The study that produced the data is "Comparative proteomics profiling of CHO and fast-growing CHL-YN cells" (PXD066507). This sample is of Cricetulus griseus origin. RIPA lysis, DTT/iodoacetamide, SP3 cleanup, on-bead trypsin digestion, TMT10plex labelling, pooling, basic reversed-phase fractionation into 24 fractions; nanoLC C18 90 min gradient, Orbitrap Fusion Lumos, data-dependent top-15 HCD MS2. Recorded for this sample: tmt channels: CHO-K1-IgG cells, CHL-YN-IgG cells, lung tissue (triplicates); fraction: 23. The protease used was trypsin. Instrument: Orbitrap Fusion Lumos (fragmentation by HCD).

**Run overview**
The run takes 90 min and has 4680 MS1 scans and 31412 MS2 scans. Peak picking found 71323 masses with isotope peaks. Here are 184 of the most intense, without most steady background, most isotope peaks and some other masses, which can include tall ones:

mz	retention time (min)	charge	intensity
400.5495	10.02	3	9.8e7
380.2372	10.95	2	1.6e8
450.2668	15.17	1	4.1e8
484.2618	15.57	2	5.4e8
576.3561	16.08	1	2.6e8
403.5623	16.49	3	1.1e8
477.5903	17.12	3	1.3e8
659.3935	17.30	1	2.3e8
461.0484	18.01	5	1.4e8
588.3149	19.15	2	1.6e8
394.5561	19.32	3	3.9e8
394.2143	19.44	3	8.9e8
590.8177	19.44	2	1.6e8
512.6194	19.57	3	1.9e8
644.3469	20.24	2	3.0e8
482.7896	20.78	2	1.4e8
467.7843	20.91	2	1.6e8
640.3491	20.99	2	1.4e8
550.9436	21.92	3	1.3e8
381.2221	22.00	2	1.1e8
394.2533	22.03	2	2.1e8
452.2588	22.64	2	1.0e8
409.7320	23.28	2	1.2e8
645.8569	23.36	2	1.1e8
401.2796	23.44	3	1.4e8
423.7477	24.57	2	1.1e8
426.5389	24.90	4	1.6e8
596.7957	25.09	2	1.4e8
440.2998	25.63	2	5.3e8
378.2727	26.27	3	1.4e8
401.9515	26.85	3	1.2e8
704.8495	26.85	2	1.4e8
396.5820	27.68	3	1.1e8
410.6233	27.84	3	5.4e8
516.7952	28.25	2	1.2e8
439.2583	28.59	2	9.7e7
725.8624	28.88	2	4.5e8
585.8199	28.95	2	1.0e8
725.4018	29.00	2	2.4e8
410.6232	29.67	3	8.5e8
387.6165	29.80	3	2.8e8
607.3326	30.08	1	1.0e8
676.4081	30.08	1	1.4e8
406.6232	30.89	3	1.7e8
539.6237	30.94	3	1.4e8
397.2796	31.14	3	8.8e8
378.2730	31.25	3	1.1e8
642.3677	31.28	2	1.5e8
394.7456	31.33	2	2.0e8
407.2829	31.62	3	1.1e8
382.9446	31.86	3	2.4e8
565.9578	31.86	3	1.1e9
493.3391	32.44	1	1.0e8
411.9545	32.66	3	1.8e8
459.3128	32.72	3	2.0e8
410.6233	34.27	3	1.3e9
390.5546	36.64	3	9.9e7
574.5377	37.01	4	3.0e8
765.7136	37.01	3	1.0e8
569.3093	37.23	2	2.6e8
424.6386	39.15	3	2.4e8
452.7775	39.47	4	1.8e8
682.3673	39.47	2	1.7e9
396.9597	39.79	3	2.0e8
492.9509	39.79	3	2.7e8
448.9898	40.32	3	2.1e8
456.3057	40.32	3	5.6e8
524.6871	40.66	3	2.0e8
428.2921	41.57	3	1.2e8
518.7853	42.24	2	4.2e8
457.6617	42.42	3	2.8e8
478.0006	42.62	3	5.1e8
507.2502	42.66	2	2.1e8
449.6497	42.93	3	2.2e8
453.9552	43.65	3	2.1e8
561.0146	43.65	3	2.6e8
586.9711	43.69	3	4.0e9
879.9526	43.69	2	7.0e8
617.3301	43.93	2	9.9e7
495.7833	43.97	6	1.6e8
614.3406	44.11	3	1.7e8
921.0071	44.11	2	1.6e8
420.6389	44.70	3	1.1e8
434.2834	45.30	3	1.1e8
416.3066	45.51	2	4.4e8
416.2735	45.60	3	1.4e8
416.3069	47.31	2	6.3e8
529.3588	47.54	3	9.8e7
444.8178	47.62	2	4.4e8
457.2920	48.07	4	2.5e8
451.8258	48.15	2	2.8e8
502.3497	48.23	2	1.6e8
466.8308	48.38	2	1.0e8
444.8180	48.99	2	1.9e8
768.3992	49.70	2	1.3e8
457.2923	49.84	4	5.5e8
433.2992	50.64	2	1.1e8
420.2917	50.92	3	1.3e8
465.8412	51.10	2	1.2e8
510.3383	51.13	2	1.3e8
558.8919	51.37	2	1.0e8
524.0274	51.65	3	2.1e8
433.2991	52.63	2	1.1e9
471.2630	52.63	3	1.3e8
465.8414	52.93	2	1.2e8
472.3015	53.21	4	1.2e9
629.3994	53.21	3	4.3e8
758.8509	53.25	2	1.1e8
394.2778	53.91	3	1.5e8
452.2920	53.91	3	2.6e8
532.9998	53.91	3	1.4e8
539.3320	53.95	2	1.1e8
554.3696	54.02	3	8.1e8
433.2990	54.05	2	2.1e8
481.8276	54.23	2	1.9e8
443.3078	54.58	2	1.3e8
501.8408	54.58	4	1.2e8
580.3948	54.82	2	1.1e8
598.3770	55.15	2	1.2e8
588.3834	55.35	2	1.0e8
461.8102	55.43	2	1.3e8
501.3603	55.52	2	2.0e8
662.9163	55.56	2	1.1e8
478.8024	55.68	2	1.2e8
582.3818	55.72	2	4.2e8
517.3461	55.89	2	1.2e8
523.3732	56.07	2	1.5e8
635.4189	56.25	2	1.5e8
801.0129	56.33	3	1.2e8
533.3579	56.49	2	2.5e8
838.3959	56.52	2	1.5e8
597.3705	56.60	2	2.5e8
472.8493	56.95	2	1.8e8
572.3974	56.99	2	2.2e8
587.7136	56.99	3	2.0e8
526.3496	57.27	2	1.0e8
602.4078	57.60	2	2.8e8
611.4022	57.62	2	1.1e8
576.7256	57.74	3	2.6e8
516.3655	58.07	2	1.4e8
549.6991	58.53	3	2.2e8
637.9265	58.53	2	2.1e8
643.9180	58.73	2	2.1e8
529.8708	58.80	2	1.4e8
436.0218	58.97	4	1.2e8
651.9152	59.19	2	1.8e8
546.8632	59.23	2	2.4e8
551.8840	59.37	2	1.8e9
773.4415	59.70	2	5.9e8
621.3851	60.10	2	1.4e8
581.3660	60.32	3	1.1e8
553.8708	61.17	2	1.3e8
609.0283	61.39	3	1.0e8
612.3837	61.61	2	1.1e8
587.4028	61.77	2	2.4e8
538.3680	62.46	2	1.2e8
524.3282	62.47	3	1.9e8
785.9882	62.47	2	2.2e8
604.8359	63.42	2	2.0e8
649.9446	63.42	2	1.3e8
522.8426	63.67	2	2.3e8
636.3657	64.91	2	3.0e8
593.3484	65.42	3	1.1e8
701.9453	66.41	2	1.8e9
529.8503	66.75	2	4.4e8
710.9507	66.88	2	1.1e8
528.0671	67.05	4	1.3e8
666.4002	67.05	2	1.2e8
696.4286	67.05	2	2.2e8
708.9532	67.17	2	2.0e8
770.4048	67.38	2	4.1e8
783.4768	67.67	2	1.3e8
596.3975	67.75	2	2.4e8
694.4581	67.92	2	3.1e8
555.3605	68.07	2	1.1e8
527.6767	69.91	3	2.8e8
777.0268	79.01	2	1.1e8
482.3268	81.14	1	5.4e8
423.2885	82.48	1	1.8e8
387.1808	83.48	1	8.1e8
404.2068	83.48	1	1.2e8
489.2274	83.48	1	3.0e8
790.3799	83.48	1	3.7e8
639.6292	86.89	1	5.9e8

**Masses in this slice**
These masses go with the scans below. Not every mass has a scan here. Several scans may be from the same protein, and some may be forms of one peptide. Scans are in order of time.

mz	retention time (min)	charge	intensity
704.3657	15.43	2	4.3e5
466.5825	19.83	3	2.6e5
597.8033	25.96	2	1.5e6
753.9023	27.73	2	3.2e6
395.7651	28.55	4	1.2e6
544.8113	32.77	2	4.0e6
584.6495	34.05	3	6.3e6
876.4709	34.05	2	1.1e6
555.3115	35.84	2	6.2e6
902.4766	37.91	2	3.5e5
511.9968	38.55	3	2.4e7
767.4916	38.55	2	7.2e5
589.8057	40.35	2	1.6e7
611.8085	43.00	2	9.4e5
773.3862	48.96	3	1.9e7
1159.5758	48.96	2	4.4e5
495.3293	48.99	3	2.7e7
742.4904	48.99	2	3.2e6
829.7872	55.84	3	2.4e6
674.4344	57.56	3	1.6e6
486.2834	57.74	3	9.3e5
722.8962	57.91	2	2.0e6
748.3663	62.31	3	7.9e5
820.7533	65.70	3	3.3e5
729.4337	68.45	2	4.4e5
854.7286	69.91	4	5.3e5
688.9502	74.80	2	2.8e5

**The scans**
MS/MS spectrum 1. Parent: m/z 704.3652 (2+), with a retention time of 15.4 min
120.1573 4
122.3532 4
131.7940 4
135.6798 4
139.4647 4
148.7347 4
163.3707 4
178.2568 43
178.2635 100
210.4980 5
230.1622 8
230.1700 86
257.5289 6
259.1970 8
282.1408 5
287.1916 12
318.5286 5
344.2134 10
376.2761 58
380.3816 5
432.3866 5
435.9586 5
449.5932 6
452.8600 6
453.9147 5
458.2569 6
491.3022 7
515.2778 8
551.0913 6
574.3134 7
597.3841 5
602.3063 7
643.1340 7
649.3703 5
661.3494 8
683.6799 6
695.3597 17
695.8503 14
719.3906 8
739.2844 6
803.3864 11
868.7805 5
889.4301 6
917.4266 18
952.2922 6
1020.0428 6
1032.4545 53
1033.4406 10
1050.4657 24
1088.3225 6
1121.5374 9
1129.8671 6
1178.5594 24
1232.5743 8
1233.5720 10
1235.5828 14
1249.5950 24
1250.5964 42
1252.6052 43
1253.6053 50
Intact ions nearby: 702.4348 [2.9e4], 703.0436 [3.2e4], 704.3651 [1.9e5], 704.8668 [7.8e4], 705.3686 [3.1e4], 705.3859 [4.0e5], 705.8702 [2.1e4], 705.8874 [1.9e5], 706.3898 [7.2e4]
Annotation:
376.2761: y1
491.3022: y2
719.3906: y4
1121.5374: y10
287.1916: b1
344.2134: b2
458.2569: b4
515.2778: b5
602.3063: b6
803.3864: b8
917.4266: b9
1032.4545: b10
259.1970: a1
574.3134: a6
889.4301: a9
695.3597: parent-H2O^2
695.8503: parent-NH3^2
230.1700: cleaved tag
First choice: (+229.16)-GGGGGSSNNDK(+229.16)
Probability correct: 99%
Lower-ranked matches: -
Source protein: WD repeat-containing protein 20 (H671_21006, A0A061HVZ3)

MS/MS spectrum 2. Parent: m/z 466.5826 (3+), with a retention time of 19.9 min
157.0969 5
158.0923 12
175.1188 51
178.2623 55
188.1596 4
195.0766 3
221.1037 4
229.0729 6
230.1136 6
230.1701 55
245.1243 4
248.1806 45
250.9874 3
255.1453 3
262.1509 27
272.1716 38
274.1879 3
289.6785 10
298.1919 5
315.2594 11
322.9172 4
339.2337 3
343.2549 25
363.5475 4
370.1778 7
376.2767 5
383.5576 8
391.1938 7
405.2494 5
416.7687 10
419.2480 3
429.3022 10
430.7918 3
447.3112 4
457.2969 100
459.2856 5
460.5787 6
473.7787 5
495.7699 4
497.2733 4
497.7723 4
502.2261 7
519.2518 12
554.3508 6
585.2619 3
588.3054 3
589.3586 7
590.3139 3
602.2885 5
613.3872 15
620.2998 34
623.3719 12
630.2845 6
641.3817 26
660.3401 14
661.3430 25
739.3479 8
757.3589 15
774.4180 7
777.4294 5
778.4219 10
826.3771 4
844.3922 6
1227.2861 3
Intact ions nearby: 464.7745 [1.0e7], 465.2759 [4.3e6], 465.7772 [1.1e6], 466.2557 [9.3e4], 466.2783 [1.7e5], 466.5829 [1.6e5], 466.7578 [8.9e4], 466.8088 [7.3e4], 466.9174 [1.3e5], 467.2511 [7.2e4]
Annotation:
175.1188: y1
262.1509: y2
391.1938: y3
519.2518: y4
620.2998: y5
757.3589: y6
844.3922: y7
343.2549: b1
457.2969: b2
554.3508: b3
641.3817: b4
158.0923: y1-NH3
245.1243: y2-NH3
502.2261: y4-NH3
602.2885: y5-H2O
739.3479: y6-H2O
370.1778: y6-H2O^2
826.3771: y7-H2O
623.3719: b4-H2O
315.2594: a1
429.3022: a2
613.3872: a4
460.5787: parent-H2O^3
230.1136: int TQ
230.1701: cleaved tag
First choice: (+229.16)-INPSHTQESR
Probability correct: 99%
Lower-ranked matches: -
Source protein: Interleukin-6 receptor subunit beta (Il6st, G3HHX0)

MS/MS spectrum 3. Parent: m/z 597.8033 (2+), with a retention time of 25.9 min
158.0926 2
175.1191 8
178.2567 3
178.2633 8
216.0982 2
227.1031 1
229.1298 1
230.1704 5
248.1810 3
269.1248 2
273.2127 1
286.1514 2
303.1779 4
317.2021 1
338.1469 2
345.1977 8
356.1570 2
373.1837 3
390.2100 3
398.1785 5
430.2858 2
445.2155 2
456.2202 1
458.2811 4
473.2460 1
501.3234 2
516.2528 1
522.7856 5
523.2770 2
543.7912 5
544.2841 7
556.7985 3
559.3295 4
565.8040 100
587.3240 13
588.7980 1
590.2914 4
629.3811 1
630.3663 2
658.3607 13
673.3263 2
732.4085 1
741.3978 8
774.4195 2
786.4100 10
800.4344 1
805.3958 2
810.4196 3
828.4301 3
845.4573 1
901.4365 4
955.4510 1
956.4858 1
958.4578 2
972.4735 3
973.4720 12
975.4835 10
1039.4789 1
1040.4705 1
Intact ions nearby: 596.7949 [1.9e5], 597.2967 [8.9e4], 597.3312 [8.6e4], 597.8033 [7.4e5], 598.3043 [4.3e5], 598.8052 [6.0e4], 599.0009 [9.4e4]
Annotation:
175.1191: y1
303.1779: y2
390.2100: y3
269.1248: y4^2
345.1977: b1
458.2811: b2
587.3240: b3
658.3607: b4
805.3958: b5
158.0926: y1-NH3
286.1514: y2-NH3
373.1837: y3-NH3
473.2460: y4-CH4SO
544.2841: y5-CH4SO
673.3263: y6-CH4SO
786.4100: y7-CH4SO
741.3978: b5-CH4SO
828.4301: b6-CH4SO
956.4858: b7-CH4SO
317.2021: a1
430.2858: a2
559.3295: a3
630.3663: a4
565.8040: parent-CH4SO^2
588.7980: parent-H2O^2
230.1704: cleaved tag
First choice: (+229.16)-DLEAM(+15.99)SQR
Probability correct: 99%
Lower-ranked matches: -
Source protein: Myosin-9 (Myh9, A0A3L7I2J9)

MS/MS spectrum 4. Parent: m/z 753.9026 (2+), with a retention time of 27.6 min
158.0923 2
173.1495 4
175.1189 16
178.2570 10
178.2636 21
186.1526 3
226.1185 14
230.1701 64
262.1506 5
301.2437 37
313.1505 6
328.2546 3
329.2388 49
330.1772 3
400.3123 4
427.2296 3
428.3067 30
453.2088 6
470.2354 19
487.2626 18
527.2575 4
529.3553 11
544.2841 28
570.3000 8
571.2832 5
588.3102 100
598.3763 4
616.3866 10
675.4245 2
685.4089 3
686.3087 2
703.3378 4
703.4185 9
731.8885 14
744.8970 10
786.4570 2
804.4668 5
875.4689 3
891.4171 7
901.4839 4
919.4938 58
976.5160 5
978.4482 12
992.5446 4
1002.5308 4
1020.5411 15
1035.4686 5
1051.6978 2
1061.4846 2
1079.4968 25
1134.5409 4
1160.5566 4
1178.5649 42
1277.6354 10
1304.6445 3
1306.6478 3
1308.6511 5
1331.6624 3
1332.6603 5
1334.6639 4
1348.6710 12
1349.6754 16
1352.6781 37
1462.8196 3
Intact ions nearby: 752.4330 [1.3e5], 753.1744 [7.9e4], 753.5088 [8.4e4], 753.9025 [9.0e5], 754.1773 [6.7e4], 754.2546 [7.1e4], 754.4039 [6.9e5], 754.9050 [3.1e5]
Annotation:
175.1189: y1
262.1506: y2
487.2626: y4
588.3102: y5
703.3378: y6
891.4171: y8
978.4482: y9
1079.4968: y10
1178.5649: y11
329.2388: b1
428.3067: b2
529.3553: b3
616.3866: b4
703.4185: b5
804.4668: b6
919.4938: b7
1020.5411: b8
158.0923: y1-NH3
470.2354: y4-NH3
570.3000: y5-H2O
571.2832: y5-NH3
686.3087: y6-NH3
1061.4846: y10-H2O
1160.5566: y11-H2O
598.3763: b4-H2O
685.4089: b5-H2O
786.4570: b6-H2O
901.4839: b7-H2O
1002.5308: b8-H2O
301.2437: a1
400.3123: a2
675.4245: a5
992.5446: a8
744.8970: parent-H2O^2
226.1185: int PQ
313.1505: int PQS
230.1701: cleaved tag
First choice: (+229.16)-VVTSSTDTPQSR
Probability correct: 99%
Lower-ranked matches: -
Source protein: Proline-rich protein 11 isoform X1 (Prr11, A0A9J7GCU6)

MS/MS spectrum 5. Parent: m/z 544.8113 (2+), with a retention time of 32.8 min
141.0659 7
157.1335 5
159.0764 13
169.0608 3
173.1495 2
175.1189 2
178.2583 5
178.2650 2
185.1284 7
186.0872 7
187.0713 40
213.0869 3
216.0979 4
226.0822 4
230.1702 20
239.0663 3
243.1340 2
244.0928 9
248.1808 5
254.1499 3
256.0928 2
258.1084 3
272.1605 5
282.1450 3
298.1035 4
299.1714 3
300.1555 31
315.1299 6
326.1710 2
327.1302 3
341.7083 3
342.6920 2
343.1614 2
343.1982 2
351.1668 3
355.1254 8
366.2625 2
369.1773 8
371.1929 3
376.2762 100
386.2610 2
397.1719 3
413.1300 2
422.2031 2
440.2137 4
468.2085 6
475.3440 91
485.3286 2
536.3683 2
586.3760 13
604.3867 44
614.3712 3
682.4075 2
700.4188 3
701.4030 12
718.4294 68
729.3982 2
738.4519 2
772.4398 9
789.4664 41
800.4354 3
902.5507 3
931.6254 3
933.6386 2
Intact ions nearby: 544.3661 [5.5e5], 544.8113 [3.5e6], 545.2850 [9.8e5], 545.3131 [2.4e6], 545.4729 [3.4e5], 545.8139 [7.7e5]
Annotation:
376.2762: y1
475.3440: y2
604.3867: y3
718.4294: y4
789.4664: y5
902.5507: y6
187.0713: b2
300.1555: b3
371.1929: b4
586.3760: y3-H2O
700.4188: y4-H2O
701.4030: y4-NH3
772.4398: y5-NH3
169.0608: b2-H2O
282.1450: b3-H2O
468.2085: b5-NH3
159.0764: a2
272.1605: a3
343.1982: a4
157.1335: int LA-CO
185.1284: int LA
186.0872: int AN
216.0979: int NE-CO
226.0822: int NE-H2O
243.1340: int EL
244.0928: int NE
299.1714: int LAN
315.1299: int ANE
343.1614: int NEV
230.1702: cleaved tag
First choice: GELANEVK(+229.16)
Probability correct: 99%
Lower-ranked matches: -
Source protein: Myosin-9 (Myh9, A0A3L7I2J9)

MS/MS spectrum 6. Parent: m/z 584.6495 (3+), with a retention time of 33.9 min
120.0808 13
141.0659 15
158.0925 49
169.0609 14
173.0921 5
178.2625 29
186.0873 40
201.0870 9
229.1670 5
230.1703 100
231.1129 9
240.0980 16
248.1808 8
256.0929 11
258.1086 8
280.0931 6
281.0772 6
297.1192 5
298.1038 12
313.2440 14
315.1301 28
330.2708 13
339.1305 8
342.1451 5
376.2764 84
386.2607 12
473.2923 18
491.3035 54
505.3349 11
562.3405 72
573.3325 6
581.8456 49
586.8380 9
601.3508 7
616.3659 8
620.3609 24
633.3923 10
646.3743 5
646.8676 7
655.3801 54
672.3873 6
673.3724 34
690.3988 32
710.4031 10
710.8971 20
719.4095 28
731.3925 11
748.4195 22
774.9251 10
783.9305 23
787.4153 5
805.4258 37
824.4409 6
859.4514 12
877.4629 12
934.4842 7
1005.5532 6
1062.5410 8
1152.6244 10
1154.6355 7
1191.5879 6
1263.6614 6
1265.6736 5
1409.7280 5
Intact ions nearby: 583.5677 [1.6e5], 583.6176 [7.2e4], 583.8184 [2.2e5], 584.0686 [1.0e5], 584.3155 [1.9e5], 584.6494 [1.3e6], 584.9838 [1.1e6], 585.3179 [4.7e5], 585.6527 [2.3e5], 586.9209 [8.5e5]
Annotation:
376.2764: y1
491.3035: y2
562.3405: y3
690.3988: y4
805.4258: y5
581.8456: y6^2
655.3801: y7^2
719.4095: y8^2
783.9305: y9^2
186.0873: b2
315.1301: b3
1062.5410: b7
473.2923: y2-H2O
672.3873: y4-H2O
673.3724: y4-NH3
787.4153: y5-H2O
573.3325: y6-NH3^2
646.3743: y7-H2O^2
646.8676: y7-NH3^2
710.4031: y8-H2O^2
710.8971: y8-NH3^2
774.9251: y9-H2O^2
169.0609: b2-NH3
297.1192: b3-H2O
298.1038: b3-NH3
158.0925: a2
173.0921: int AE-CO
201.0870: int AE
240.0980: int EQ-H2O
258.1086: int EQ
505.3349: int FK(+229.16)
601.3508: int K(+229.16)DQ
620.3609: int FK(+229.16)D
633.3923: int QFK(+229.16)
748.4195: int QFK(+229.16)D
120.0808: Imm-F
230.1703: cleaved tag
First choice: NAEQFK(+229.16)DQADK(+229.16)
Probability correct: 99%
Lower-ranked matches: -
Source protein: Myosin-9 (Myh9, A0A3L7I2J9)

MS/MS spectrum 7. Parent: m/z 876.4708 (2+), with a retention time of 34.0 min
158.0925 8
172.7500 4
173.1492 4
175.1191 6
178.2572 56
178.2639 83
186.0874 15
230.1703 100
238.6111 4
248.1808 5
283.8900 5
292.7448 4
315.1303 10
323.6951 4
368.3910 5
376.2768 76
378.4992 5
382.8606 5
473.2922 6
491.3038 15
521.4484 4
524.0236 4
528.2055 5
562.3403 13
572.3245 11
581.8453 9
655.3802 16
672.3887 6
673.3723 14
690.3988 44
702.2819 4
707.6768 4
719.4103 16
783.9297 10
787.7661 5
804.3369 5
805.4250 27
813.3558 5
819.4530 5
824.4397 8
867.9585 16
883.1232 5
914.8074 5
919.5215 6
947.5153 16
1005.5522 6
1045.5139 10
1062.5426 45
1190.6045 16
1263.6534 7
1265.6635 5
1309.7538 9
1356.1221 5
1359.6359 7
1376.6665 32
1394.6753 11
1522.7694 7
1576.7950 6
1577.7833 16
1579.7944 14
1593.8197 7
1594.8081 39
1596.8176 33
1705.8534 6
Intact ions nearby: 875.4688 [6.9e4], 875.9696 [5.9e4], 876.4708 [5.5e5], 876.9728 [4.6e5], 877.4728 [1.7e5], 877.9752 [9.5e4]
The same neutral mass as scan 6, in a different charge state and at about the same time. Recurring here: that scan's y2, y3, y4, y5, y6^2, y7^2, y8^2 and y9^2.
Annotation:
376.2768: y1
491.3038: y2
562.3403: y3
690.3988: y4
805.4250: y5
581.8453: y6^2
1309.7538: y7
655.3802: y7^2
719.4103: y8^2
783.9297: y9^2
819.4530: y10^2
186.0874: b2
315.1303: b3
947.5153: b6
1062.5426: b7
1190.6045: b8
1376.6665: b10
473.2922: y2-H2O
672.3887: y4-H2O
673.3723: y4-NH3
1045.5139: b7-NH3
1359.6359: b10-NH3
158.0925: a2
919.5215: a6
867.9585: parent-NH3^2
230.1703: cleaved tag
First choice: NAEQFK(+229.16)DQADK(+229.16)
Probability correct: 99%
Lower-ranked matches: -
Source protein: Myosin-9 (Myh9, A0A3L7I2J9)

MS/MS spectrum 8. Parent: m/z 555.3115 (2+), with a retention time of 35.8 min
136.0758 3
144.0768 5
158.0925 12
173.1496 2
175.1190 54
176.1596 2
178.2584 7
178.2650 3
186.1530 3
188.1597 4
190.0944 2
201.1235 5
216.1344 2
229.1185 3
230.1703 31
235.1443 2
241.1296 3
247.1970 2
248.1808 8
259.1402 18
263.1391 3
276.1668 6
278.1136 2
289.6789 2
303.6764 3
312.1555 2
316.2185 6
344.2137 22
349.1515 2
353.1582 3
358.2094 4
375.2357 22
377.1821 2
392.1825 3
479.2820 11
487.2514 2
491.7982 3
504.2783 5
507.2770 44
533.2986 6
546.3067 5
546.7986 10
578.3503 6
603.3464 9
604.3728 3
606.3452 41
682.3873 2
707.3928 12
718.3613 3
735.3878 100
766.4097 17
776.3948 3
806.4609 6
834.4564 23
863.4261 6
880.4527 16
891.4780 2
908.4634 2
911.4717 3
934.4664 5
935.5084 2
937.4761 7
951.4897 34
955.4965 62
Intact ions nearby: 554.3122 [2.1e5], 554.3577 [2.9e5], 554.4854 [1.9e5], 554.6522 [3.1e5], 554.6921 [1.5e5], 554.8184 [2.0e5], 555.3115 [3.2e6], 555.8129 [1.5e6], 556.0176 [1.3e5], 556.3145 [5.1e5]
Annotation:
175.1190: y1
276.1668: y2
375.2357: y3
504.2783: y4
603.3464: y5
766.4097: y6
344.2137: b1
507.2770: b2
606.3452: b3
735.3878: b4
834.4564: b5
935.5084: b6
158.0925: y1-NH3
259.1402: y2-NH3
358.2094: y3-NH3
487.2514: y4-NH3
718.3613: b4-NH3
316.2185: a1
479.2820: a2
578.3503: a3
707.3928: a4
806.4609: a5
546.3067: parent-H2O^2
546.7986: parent-NH3^2
201.1235: int VT
229.1185: int VE
235.1443: int YV-CO
263.1391: int YV
392.1825: int YVE
136.0758: Imm-Y
230.1703: cleaved tag
First choice: (+229.16)-NYVEVTR
Probability correct: 99%
Lower-ranked matches: -
Source protein: Metaxin-1 (Mtx1, A0A9J7J7U0)

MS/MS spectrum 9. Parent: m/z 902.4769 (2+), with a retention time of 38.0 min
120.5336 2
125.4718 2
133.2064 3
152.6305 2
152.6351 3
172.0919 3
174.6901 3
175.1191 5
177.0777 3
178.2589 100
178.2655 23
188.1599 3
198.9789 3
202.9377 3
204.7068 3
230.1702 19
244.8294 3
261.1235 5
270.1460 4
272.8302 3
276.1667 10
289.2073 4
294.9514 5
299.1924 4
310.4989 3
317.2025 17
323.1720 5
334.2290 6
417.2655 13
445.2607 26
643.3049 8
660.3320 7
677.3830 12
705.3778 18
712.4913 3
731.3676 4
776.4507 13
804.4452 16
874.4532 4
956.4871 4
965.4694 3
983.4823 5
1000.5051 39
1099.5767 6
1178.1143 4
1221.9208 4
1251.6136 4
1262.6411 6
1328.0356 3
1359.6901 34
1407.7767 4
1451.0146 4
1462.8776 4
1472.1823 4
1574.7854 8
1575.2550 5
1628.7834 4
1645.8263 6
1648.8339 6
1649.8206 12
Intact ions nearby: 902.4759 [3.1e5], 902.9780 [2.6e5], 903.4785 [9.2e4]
Annotation:
175.1191: y1
276.1667: y2
660.3320: y6
731.3676: y7
1000.5051: y10
1099.5767: y11
1262.6411: y12
1359.6901: y13
317.2025: b1
445.2607: b2
705.3778: b4
804.4452: b5
643.3049: y6-NH3
983.4823: y10-NH3
289.2073: a1
417.2655: a2
677.3830: a4
776.4507: a5
261.1235: int PY
270.1460: int PAT
230.1702: cleaved tag
First choice: (+229.16)-SQPYVPATAPASETR
Probability correct: 99%
Lower-ranked matches: -
Source protein: RING-type E3 ubiquitin transferase (A0A8C2N0H3)

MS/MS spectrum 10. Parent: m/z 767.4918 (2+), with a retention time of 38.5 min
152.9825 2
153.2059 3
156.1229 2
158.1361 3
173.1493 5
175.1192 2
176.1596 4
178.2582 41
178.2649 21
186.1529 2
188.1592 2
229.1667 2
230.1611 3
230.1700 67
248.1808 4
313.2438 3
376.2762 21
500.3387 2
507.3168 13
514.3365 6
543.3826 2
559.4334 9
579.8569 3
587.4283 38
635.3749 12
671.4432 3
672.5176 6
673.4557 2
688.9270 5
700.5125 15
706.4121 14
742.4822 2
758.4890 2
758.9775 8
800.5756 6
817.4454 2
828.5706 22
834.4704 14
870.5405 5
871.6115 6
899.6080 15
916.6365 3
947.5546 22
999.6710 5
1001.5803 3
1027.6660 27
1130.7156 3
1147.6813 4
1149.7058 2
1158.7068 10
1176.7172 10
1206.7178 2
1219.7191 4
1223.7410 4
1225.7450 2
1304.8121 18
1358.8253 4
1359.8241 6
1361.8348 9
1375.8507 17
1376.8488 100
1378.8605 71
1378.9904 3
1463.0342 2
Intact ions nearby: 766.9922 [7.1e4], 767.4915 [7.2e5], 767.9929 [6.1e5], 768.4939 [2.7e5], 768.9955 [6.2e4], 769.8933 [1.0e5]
Annotation:
376.2762: y1
507.3168: y2
635.3749: y3
706.4121: y4
834.4704: y5
947.5546: y6
587.4283: b1
700.5125: b2
828.5706: b3
899.6080: b4
1027.6660: b5
514.3365: b5^2
1158.7068: b6
579.8569: b6^2
817.4454: y5-NH3
559.4334: a1
672.5176: a2
800.5756: a3
871.6115: a4
999.6710: a5
1130.7156: a6
758.4890: parent-H2O^2
758.9775: parent-NH3^2
230.1700: cleaved tag
First choice: (+229.16)-K(+229.16)LQAQMK(+229.16)
Probability correct: 99%
Lower-ranked matches: -
Source protein: Myosin-9 (Myh9, A0A3L7I2J9)

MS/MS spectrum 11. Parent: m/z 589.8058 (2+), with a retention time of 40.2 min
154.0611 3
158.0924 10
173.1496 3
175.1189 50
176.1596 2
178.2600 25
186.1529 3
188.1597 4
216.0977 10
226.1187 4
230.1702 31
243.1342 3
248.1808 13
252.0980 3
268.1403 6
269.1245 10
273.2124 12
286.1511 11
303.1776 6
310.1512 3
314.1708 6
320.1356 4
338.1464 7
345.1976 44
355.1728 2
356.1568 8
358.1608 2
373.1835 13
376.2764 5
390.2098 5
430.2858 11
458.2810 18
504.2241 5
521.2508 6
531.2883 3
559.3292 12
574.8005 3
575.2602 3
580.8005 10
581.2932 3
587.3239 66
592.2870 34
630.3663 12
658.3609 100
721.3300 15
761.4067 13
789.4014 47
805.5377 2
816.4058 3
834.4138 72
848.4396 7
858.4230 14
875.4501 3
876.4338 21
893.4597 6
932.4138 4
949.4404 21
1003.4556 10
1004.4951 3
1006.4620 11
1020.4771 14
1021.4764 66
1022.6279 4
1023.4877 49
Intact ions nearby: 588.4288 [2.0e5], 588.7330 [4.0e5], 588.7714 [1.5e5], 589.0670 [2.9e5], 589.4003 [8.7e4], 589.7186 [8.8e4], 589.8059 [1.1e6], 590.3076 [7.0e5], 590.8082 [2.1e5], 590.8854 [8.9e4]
Relative to scan 3, this peptide measures about 16.00 Da lighter. Shared peaks include that scan's b1, b2, b3, b4, y1, y2 and y3. Shifted by that mass: that scan's b5 to 789.4014.
Annotation:
175.1189: y1
303.1776: y2
390.2098: y3
521.2508: y4
592.2870: y5
721.3300: y6
834.4138: y7
345.1976: b1
458.2810: b2
587.3239: b3
658.3609: b4
789.4014: b5
876.4338: b6
1004.4951: b7
158.0924: y1-NH3
286.1511: y2-NH3
373.1835: y3-NH3
504.2241: y4-NH3
575.2602: y5-NH3
816.4058: y7-H2O
858.4230: b6-H2O
430.2858: a2
559.3292: a3
630.3663: a4
761.4067: a5
848.4396: a6
580.8005: parent-H2O^2
581.2932: parent-NH3^2
216.0977: int SQ
243.1342: int LE
314.1708: int LEA
230.1702: cleaved tag
First choice: (+229.16)-DLEAMSQR
Probability correct: 99%
Lower-ranked matches: -
Source protein: Myosin-9 (Myh9, A0A3L7I2J9)

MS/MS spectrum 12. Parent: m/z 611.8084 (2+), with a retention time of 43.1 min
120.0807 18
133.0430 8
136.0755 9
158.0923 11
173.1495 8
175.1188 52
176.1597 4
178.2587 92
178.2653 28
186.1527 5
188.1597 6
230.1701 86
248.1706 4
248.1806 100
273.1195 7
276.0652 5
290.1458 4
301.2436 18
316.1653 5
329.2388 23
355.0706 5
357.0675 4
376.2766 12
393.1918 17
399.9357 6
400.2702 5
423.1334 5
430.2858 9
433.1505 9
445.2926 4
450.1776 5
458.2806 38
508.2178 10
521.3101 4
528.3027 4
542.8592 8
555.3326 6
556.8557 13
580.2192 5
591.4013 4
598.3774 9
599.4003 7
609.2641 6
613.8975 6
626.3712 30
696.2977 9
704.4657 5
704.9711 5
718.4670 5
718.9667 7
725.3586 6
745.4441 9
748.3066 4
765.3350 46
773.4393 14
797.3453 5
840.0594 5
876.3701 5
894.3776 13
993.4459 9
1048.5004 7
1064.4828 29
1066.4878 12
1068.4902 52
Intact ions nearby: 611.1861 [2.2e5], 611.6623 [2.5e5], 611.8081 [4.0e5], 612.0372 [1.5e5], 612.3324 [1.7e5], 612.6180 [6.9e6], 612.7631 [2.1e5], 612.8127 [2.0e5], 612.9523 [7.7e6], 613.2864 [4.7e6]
Annotation:
175.1188: y1
290.1458: y2
450.1776: y3
765.3350: y6
894.3776: y7
329.2388: b1
458.2806: b2
555.3326: b3
626.3712: b4
773.4393: b5
1048.5004: b7
158.0923: y1-NH3
273.1195: y2-NH3
433.1505: y3-NH3
580.2192: y4-NH3
748.3066: y6-NH3
876.3701: y7-H2O
301.2436: a1
430.2858: a2
598.3774: a4
745.4441: a5
316.1653: int PAF
423.1334: int FC(+57.02)D
120.0807: Imm-F
133.0430: Imm-C(cam)
230.1701: cleaved tag
First choice: (+229.16)-VEPAFC(+57.02)DR
Probability correct: 99%
Lower-ranked matches: -
Source protein: Bromodomain adjacent to zinc finger domain protein 2A (I79_013477, G3HRN1)

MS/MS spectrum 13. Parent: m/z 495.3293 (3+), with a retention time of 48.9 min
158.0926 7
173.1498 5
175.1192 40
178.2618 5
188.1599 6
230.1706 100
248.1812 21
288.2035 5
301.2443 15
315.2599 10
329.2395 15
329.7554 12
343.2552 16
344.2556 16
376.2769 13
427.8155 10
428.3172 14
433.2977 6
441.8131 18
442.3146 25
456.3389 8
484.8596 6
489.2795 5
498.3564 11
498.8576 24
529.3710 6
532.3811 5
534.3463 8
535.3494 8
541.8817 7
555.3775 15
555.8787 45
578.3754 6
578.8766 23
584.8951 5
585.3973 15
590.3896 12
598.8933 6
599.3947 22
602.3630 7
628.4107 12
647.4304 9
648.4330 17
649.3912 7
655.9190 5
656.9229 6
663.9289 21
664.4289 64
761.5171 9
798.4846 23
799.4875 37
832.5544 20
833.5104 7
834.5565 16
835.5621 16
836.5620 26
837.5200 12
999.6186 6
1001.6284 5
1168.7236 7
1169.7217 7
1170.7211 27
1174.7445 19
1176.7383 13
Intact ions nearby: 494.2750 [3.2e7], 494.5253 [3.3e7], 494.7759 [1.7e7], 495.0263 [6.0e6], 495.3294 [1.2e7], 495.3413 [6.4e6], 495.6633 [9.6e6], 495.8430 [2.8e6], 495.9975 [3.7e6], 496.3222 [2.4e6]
Annotation:
175.1192: y1
288.2035: y2
489.2795: y4
602.3630: y5
798.4846: y7
578.3754: y8^2
329.2395: b1
441.8131: b4^2
498.3564: b5^2
555.3775: b6^2
598.8933: b7^2
158.0926: y1-NH3
433.2977: b4-NH3^2
301.2443: a1
230.1706: cleaved tag
First choice: (+229.16)-VK(+229.16)PVLNSIR
Probability correct: 99%
Lower-ranked matches: -
Source protein: Myosin-9 (Myh9, A0A3L7I2J9)

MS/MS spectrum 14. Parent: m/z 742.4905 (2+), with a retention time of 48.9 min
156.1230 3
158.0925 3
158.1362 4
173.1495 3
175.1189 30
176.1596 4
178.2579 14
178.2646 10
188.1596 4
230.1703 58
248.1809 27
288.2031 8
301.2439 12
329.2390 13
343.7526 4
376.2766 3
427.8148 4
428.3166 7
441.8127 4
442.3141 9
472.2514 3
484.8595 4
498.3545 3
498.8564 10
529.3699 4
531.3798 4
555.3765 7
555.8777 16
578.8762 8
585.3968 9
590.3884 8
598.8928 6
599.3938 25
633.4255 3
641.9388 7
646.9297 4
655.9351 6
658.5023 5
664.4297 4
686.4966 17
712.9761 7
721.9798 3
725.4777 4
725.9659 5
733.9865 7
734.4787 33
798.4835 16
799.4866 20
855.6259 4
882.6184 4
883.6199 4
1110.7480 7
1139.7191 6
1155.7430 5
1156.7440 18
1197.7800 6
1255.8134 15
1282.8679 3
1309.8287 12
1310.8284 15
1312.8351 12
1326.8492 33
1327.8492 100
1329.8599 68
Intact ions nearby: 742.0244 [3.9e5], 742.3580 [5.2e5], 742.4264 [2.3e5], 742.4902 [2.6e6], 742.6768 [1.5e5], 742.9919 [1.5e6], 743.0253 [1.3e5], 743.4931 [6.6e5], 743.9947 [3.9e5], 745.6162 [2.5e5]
The same neutral mass as scan 13, at another charge and at about the same time. Shared peaks include scan 13's b1, b4^2, b5^2, b6^2, b7^2, y1, y2 and y7.
Annotation:
175.1189: y1
288.2031: y2
798.4835: y7
1155.7430: y8
329.2390: b1
686.4966: b2
882.6184: b4
441.8127: b4^2
498.3545: b5^2
555.3765: b6^2
598.8928: b7^2
158.0925: y1-NH3
472.2514: y4-NH3
301.2439: a1
658.5023: a2
230.1703: cleaved tag
883.6199: b4 iso1
First choice: (+229.16)-VK(+229.16)PVLNSIR
Probability correct: 99%
Lower-ranked matches: -
Source protein: Myosin-9 (Myh9, A0A3L7I2J9)

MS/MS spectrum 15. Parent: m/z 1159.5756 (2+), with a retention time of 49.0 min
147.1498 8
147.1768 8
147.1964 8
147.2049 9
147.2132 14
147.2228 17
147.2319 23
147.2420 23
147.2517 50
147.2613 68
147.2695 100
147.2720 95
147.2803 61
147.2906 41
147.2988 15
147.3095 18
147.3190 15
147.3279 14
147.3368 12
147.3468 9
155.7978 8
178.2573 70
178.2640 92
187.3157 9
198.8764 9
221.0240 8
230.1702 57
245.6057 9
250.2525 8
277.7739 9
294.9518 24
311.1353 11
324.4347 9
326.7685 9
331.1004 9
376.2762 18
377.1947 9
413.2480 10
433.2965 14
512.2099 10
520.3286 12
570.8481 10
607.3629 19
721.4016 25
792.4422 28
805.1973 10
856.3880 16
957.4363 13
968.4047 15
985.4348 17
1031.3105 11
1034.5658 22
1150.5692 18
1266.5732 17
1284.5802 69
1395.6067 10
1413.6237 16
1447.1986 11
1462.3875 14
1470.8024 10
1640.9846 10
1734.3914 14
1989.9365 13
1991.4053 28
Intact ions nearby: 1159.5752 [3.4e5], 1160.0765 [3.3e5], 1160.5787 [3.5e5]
Annotation:
376.2762: y1
433.2965: y2
520.3286: y3
607.3629: y4
721.4016: y5
792.4422: y6
1034.5658: y8
856.3880: b7
985.4348: b8
1284.5802: b11
1413.6237: b12
311.1353: b3-NH3
968.4047: b8-NH3
1266.5732: b11-H2O
1395.6067: b12-H2O
957.4363: a8
1150.5692: parent-H2O^2
230.1702: cleaved tag
First choice: QAQQERDELADEIANSSGK(+229.16)
Probability correct: 99%
Lower-ranked matches: -
Source protein: Myosin-9 (Myh9, A0A3L7I2J9)

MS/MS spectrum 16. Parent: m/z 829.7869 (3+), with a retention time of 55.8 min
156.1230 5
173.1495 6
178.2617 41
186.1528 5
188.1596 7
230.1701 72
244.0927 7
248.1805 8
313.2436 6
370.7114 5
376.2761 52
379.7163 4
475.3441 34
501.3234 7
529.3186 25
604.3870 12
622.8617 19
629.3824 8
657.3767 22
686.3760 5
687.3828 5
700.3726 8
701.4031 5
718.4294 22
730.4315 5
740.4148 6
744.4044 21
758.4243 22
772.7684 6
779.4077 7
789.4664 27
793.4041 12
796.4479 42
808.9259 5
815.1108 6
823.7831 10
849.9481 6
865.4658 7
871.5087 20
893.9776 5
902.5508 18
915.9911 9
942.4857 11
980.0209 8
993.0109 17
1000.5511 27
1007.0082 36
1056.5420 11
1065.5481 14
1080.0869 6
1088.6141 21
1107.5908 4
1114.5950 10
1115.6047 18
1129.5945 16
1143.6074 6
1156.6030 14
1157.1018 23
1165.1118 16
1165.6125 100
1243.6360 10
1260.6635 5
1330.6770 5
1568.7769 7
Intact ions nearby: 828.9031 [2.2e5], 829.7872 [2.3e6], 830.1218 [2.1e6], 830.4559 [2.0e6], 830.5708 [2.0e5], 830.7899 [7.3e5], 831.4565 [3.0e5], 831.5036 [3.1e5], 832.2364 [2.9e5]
Against scan 5, the neutral mass is about 1398.73 Da heavier. Recurring here: that scan's y1, y2, y3, y4, y5 and y6.
Annotation:
376.2761: y1
475.3441: y2
604.3870: y3
718.4294: y4
789.4664: y5
902.5508: y6
1088.6141: y8
622.8617: y9^2
687.3828: y10^2
744.4044: y11^2
808.9259: y12^2
865.4658: y13^2
915.9911: y14^2
980.0209: y15^2
529.3186: b2
657.3767: b3
758.4243: b4
379.7163: b4^2
871.5087: b5
1000.5511: b6
1114.5950: b7
1243.6360: b8
700.3726: b9^2
793.4041: b11^2
849.9481: b12^2
942.4857: b14^2
1007.0082: b15^2
1056.5420: b16^2
701.4031: y4-NH3
740.4148: b4-H2O
370.7114: b4-H2O^2
1568.7769: b11-NH3
501.3234: a2
629.3824: a3
730.4315: a4
823.7831: parent-H2O^3
244.0927: int EN
230.1701: cleaved tag
First choice: (+229.16)-AK(+100.02)QTLENERGELANEVK(+229.16)
Probability correct: 90%
Lower-ranked matches: -
Source protein: Myosin-9 (Myh9, A0A3L7I2J9)

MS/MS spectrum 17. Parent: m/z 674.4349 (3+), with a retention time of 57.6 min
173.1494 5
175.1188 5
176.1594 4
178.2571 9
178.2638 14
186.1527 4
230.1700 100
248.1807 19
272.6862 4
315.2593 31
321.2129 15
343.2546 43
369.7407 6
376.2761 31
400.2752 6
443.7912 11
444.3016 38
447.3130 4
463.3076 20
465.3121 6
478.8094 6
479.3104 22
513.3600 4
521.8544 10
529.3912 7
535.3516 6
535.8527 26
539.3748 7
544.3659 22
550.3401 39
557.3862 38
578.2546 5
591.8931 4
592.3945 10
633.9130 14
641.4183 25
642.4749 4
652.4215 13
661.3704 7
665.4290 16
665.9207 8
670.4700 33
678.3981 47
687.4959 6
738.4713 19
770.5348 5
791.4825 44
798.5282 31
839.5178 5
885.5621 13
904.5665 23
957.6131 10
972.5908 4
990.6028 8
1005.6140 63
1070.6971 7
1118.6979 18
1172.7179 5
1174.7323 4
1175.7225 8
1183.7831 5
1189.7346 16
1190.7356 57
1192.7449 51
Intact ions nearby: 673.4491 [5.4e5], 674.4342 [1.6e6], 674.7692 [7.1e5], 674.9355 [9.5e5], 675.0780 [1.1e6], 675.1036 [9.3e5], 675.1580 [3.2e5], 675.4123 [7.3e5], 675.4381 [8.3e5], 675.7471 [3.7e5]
Annotation: none made
First choice: not identified

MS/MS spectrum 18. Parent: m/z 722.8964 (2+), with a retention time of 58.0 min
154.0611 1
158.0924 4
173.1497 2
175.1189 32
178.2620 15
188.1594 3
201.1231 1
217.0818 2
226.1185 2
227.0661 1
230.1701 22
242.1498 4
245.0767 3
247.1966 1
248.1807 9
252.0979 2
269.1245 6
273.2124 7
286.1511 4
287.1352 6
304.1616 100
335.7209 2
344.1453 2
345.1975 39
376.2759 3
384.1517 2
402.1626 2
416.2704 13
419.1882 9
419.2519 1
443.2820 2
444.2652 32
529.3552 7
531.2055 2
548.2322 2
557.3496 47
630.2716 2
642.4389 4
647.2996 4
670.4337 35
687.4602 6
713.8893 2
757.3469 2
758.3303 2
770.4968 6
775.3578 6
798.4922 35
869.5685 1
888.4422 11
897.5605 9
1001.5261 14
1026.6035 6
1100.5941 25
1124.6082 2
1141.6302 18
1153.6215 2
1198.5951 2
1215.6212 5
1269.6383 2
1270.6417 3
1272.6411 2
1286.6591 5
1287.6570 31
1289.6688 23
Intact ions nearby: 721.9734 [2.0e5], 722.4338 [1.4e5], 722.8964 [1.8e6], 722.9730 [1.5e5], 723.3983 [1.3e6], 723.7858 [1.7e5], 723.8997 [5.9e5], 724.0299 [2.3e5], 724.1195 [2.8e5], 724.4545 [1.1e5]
Annotation:
175.1189: y1
304.1616: y2
419.1882: y3
548.2322: y4
647.2996: y5
775.3578: y6
888.4422: y7
1001.5261: y8
1100.5941: y9
345.1975: b1
444.2652: b2
557.3496: b3
670.4337: b4
798.4922: b5
897.5605: b6
1026.6035: b7
1141.6302: b8
158.0924: y1-NH3
286.1511: y2-H2O
287.1352: y2-NH3
402.1626: y3-NH3
531.2055: y4-NH3
630.2716: y5-NH3
757.3469: y6-H2O
758.3303: y6-NH3
1124.6082: b8-NH3
416.2704: a2
529.3552: a3
642.4389: a4
770.4968: a5
869.5685: a6
713.8893: parent-H2O^2
217.0818: int ED-CO
227.0661: int ED-H2O
242.1498: int LQ
245.0767: int ED
344.1453: int VED
230.1701: cleaved tag
First choice: (+229.16)-DVLLQVEDER
Probability correct: 99%
Lower-ranked matches: -
Source protein: Myosin-9 (Myh9, A0A3L7I2J9)

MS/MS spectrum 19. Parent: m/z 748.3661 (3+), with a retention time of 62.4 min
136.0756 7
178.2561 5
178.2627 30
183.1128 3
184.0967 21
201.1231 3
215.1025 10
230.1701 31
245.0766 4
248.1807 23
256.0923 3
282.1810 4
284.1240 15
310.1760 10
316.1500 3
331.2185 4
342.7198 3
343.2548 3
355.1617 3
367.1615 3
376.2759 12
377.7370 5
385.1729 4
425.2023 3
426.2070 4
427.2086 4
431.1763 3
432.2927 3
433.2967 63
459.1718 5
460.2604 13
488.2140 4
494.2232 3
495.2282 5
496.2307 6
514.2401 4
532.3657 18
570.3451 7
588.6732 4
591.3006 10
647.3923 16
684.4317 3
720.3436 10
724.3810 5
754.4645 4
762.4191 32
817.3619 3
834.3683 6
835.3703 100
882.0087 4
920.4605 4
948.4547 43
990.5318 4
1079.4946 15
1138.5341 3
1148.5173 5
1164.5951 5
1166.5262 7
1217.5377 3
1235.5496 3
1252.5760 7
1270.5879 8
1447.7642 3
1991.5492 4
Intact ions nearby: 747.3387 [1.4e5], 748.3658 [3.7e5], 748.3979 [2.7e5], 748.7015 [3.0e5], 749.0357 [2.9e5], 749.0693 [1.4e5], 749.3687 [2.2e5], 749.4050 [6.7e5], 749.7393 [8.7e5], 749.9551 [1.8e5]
Annotation:
376.2759: y1
433.2967: y2
532.3657: y3
647.3923: y4
762.4191: y5
990.5318: y6
1164.5951: y8
331.2185: b1
460.2604: b2
591.3006: b3
720.3436: b4
835.3703: b5
948.4547: b6
1079.4946: b7
1166.5262: b8
817.3619: b5-H2O
1148.5173: b8-H2O
1235.5496: b9-H2O
920.4605: a6
1138.5341: a8
215.1025: int DV
245.0766: int ED
316.1500: int SK(+100.02)
431.1763: int SK(+100.02)D
459.1718: int K(+100.02)DD
230.1701: cleaved tag
First choice: (+229.16)-TEMEDLMSSK(+100.02)DDVGK(+229.16)
Probability correct: 90%
Lower-ranked matches: -
Source protein: Myosin-9 (Myh9, A0A3L7I2J9)

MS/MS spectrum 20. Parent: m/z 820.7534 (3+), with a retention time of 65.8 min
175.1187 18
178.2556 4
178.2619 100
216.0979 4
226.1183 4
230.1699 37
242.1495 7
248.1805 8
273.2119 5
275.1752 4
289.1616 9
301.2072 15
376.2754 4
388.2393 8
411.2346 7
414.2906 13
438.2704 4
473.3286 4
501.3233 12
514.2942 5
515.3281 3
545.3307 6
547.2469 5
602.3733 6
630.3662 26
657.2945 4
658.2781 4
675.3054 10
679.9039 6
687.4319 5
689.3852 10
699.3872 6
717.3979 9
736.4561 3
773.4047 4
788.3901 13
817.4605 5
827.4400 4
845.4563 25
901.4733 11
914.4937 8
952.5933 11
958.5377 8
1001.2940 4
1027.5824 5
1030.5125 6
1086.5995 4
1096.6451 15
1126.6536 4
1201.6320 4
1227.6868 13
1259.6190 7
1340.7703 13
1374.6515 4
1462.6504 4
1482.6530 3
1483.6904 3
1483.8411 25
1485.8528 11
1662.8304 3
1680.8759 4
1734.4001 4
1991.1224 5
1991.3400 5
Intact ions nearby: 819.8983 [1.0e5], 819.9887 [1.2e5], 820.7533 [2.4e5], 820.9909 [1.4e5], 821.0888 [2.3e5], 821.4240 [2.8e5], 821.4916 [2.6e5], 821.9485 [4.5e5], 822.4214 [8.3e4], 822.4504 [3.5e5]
Annotation:
175.1187: y1
289.1616: y2
547.2469: y4
675.3054: y5
788.3901: y6
901.4733: y7
1030.5125: y8
1259.6190: y10
1374.6515: y11
388.2393: b2
501.3233: b3
630.3662: b4
717.3979: b5
845.4563: b6
958.5377: b7
1086.5995: b8
1201.6320: b9
657.2945: y5-H2O
658.2781: y5-NH3
699.3872: b5-H2O
827.4400: b6-H2O
473.3286: a3
602.3733: a4
817.4605: a6
230.1699: cleaved tag
First choice: (+229.16)-SALESQLQDTQELLQEENR
Probability correct: 98%
Lower-ranked matches: -
Source protein: Myosin-9 (Myh9, A0A3L7I2J9)

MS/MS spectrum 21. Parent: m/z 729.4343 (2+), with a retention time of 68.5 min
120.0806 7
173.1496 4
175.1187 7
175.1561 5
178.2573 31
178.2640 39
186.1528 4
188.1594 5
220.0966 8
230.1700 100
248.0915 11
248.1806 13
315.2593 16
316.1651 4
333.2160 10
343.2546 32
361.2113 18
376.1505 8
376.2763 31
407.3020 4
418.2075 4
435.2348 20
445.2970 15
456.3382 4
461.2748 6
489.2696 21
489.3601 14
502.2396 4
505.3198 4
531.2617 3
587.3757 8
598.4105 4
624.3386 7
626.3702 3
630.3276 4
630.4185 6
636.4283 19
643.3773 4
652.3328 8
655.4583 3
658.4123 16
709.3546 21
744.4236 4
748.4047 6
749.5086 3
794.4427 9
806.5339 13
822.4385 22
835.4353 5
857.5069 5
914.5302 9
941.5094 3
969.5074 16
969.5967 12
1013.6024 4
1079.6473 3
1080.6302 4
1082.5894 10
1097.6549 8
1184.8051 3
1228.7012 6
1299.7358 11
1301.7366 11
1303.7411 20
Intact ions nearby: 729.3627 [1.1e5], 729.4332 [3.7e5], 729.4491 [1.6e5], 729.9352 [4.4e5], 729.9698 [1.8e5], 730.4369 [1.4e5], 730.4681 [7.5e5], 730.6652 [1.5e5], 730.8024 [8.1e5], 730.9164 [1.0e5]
Annotation:
376.2763: y1
489.3601: y2
636.4283: y3
749.5086: y4
806.5339: y5
969.5967: y6
1097.6549: y7
361.2113: b1
489.2696: b2
652.3328: b3
709.3546: b4
822.4385: b5
969.5074: b6
1082.5894: b7
1080.6302: y7-NH3
333.2160: a1
461.2748: a2
624.3386: a3
794.4427: a5
941.5094: a6
120.0806: Imm-F
230.1700: cleaved tag
First choice: (+229.16)-MQYGLFLK(+229.16)
Probability correct: 99%
Lower-ranked matches: -
Source protein: DNA primase large subunit (I79_016555, G3HZP7)

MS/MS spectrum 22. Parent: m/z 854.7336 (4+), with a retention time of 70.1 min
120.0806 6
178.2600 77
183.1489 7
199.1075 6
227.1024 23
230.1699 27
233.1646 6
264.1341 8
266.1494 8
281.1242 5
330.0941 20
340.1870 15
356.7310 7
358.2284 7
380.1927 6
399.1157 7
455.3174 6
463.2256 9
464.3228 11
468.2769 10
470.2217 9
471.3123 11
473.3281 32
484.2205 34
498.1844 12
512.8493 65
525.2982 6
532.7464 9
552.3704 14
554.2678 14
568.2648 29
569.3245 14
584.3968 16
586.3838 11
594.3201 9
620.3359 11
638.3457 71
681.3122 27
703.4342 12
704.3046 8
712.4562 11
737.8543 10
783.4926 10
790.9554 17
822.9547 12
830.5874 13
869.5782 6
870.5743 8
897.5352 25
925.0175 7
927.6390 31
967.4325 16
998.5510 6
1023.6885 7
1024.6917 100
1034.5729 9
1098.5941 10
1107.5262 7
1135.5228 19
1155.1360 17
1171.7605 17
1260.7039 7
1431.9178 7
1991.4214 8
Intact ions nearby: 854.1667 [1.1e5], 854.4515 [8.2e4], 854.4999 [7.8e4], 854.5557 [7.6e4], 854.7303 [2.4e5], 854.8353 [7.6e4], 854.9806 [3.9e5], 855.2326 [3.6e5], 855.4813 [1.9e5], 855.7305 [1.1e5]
Annotation:
463.2256: y4
925.0175: y13^2
998.5510: y14^2
1098.5941: y16^2
1155.1360: y17^2
358.2284: b1
471.3123: b2
584.3968: b3
712.4562: b4
783.4926: b5
897.5352: b6
120.0806: Imm-F
230.1699: cleaved tag
First choice: (+229.16)-QLLQANPILEAFGNAK(+229.16)TVK(+229.16)NDNSSR
Probability correct: 90%
Lower-ranked matches: -
Source protein: Myosin-9 (Myh9, A0A3L7I2J9)

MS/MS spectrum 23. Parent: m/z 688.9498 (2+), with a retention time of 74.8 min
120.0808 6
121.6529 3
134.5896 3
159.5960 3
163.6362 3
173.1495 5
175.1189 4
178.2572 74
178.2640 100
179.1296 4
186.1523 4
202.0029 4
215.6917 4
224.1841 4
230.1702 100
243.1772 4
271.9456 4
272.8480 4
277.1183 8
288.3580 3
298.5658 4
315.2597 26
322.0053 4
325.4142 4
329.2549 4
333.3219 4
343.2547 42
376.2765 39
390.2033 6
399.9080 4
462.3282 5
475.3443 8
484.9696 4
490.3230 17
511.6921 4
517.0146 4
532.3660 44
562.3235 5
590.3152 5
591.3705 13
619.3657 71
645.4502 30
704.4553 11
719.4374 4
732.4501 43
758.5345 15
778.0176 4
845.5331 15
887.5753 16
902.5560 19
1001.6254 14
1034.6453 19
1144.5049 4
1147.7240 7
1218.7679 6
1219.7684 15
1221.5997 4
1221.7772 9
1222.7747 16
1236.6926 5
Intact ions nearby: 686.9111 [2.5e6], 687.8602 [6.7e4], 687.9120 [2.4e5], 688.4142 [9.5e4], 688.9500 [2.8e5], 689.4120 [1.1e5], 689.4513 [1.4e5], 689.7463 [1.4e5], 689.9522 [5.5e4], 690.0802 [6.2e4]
Annotation:
376.2765: y1
475.3443: y2
532.3660: y3
645.4502: y4
758.5345: y5
887.5753: y6
1034.6453: y7
343.2547: b1
490.3230: b2
619.3657: b3
732.4501: b4
845.5331: b5
902.5560: b6
1001.6254: b7
315.2597: a1
462.3282: a2
591.3705: a3
704.4553: a4
277.1183: int FE
390.2033: int FEI
120.0808: Imm-F
230.1702: cleaved tag
First choice: (+229.16)-LFEIIGVK(+229.16)
Probability correct: 99%
Lower-ranked matches: -
Source protein: Tumor necrosis factor receptor superfamily member 21 (Tnfrsf21, A0A9J7EUI4)

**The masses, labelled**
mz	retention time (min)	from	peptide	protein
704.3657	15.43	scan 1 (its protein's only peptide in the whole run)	(+229.16)-GGGGGSSNNDK(+229.16)	WD repeat-containing protein 20 (A0A061HVZ3) (rests on one peptide)
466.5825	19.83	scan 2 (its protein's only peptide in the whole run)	(+229.16)-INPSHTQESR	Il6st (rests on one peptide)
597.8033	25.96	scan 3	(+229.16)-DLEAM(+15.99)SQR	Myh9
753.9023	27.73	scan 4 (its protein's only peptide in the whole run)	(+229.16)-VVTSSTDTPQSR	Prr11 (rests on one peptide)
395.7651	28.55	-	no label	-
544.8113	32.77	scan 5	GELANEVK(+229.16)	Myh9
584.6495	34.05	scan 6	NAEQFK(+229.16)DQADK(+229.16)	Myh9
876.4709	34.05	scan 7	NAEQFK(+229.16)DQADK(+229.16)	Myh9
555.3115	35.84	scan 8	(+229.16)-NYVEVTR	Mtx1
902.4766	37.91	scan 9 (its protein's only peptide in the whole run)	(+229.16)-SQPYVPATAPASETR	RING-type E3 ubiquitin transferase (A0A8C2N0H3) (rests on one peptide)
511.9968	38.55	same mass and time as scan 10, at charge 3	(+229.16)-K(+229.16)LQAQMK(+229.16)	Myh9
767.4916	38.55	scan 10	(+229.16)-K(+229.16)LQAQMK(+229.16)	Myh9
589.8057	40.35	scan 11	(+229.16)-DLEAMSQR	Myh9
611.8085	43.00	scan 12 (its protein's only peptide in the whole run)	(+229.16)-VEPAFC(+57.02)DR	Bromodomain adjacent to zinc finger domain protein 2A (G3HRN1) (rests on one peptide)
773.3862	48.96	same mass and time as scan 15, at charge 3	QAQQERDELADEIANSSGK(+229.16)	Myh9
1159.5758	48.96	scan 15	QAQQERDELADEIANSSGK(+229.16)	Myh9
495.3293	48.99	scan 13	(+229.16)-VK(+229.16)PVLNSIR	Myh9
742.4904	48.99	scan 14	(+229.16)-VK(+229.16)PVLNSIR	Myh9
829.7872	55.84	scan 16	(+229.16)-AK(+100.02)QTLENERGELANEVK(+229.16)	Myh9
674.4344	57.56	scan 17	no label	-
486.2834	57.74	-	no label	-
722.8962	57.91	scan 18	(+229.16)-DVLLQVEDER	Myh9
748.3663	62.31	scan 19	(+229.16)-TEMEDLMSSK(+100.02)DDVGK(+229.16)	Myh9
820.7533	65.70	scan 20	(+229.16)-SALESQLQDTQELLQEENR	Myh9
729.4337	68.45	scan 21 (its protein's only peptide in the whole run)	(+229.16)-MQYGLFLK(+229.16)	DNA primase large subunit (G3HZP7) (rests on one peptide)
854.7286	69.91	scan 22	(+229.16)-QLLQANPILEAFGNAK(+229.16)TVK(+229.16)NDNSSR	Myh9
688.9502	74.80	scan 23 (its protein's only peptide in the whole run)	(+229.16)-LFEIIGVK(+229.16)	Tnfrsf21 (rests on one peptide)

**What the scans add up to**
- Scans 3, 5, 6, 7, 10, 11, 13, 14, 15, 16, 18, 19, 20 and 22: 11 peptides of Myosin-9 (Myh9, A0A3L7I2J9). These scans cover residues 210-234, 834-842, 1218-1234, 1304-1322, 1393-1400, 1504-1518, 1642-1648, 1698-1716, 1846-1855 and 1857-1867 of its 1960 residues.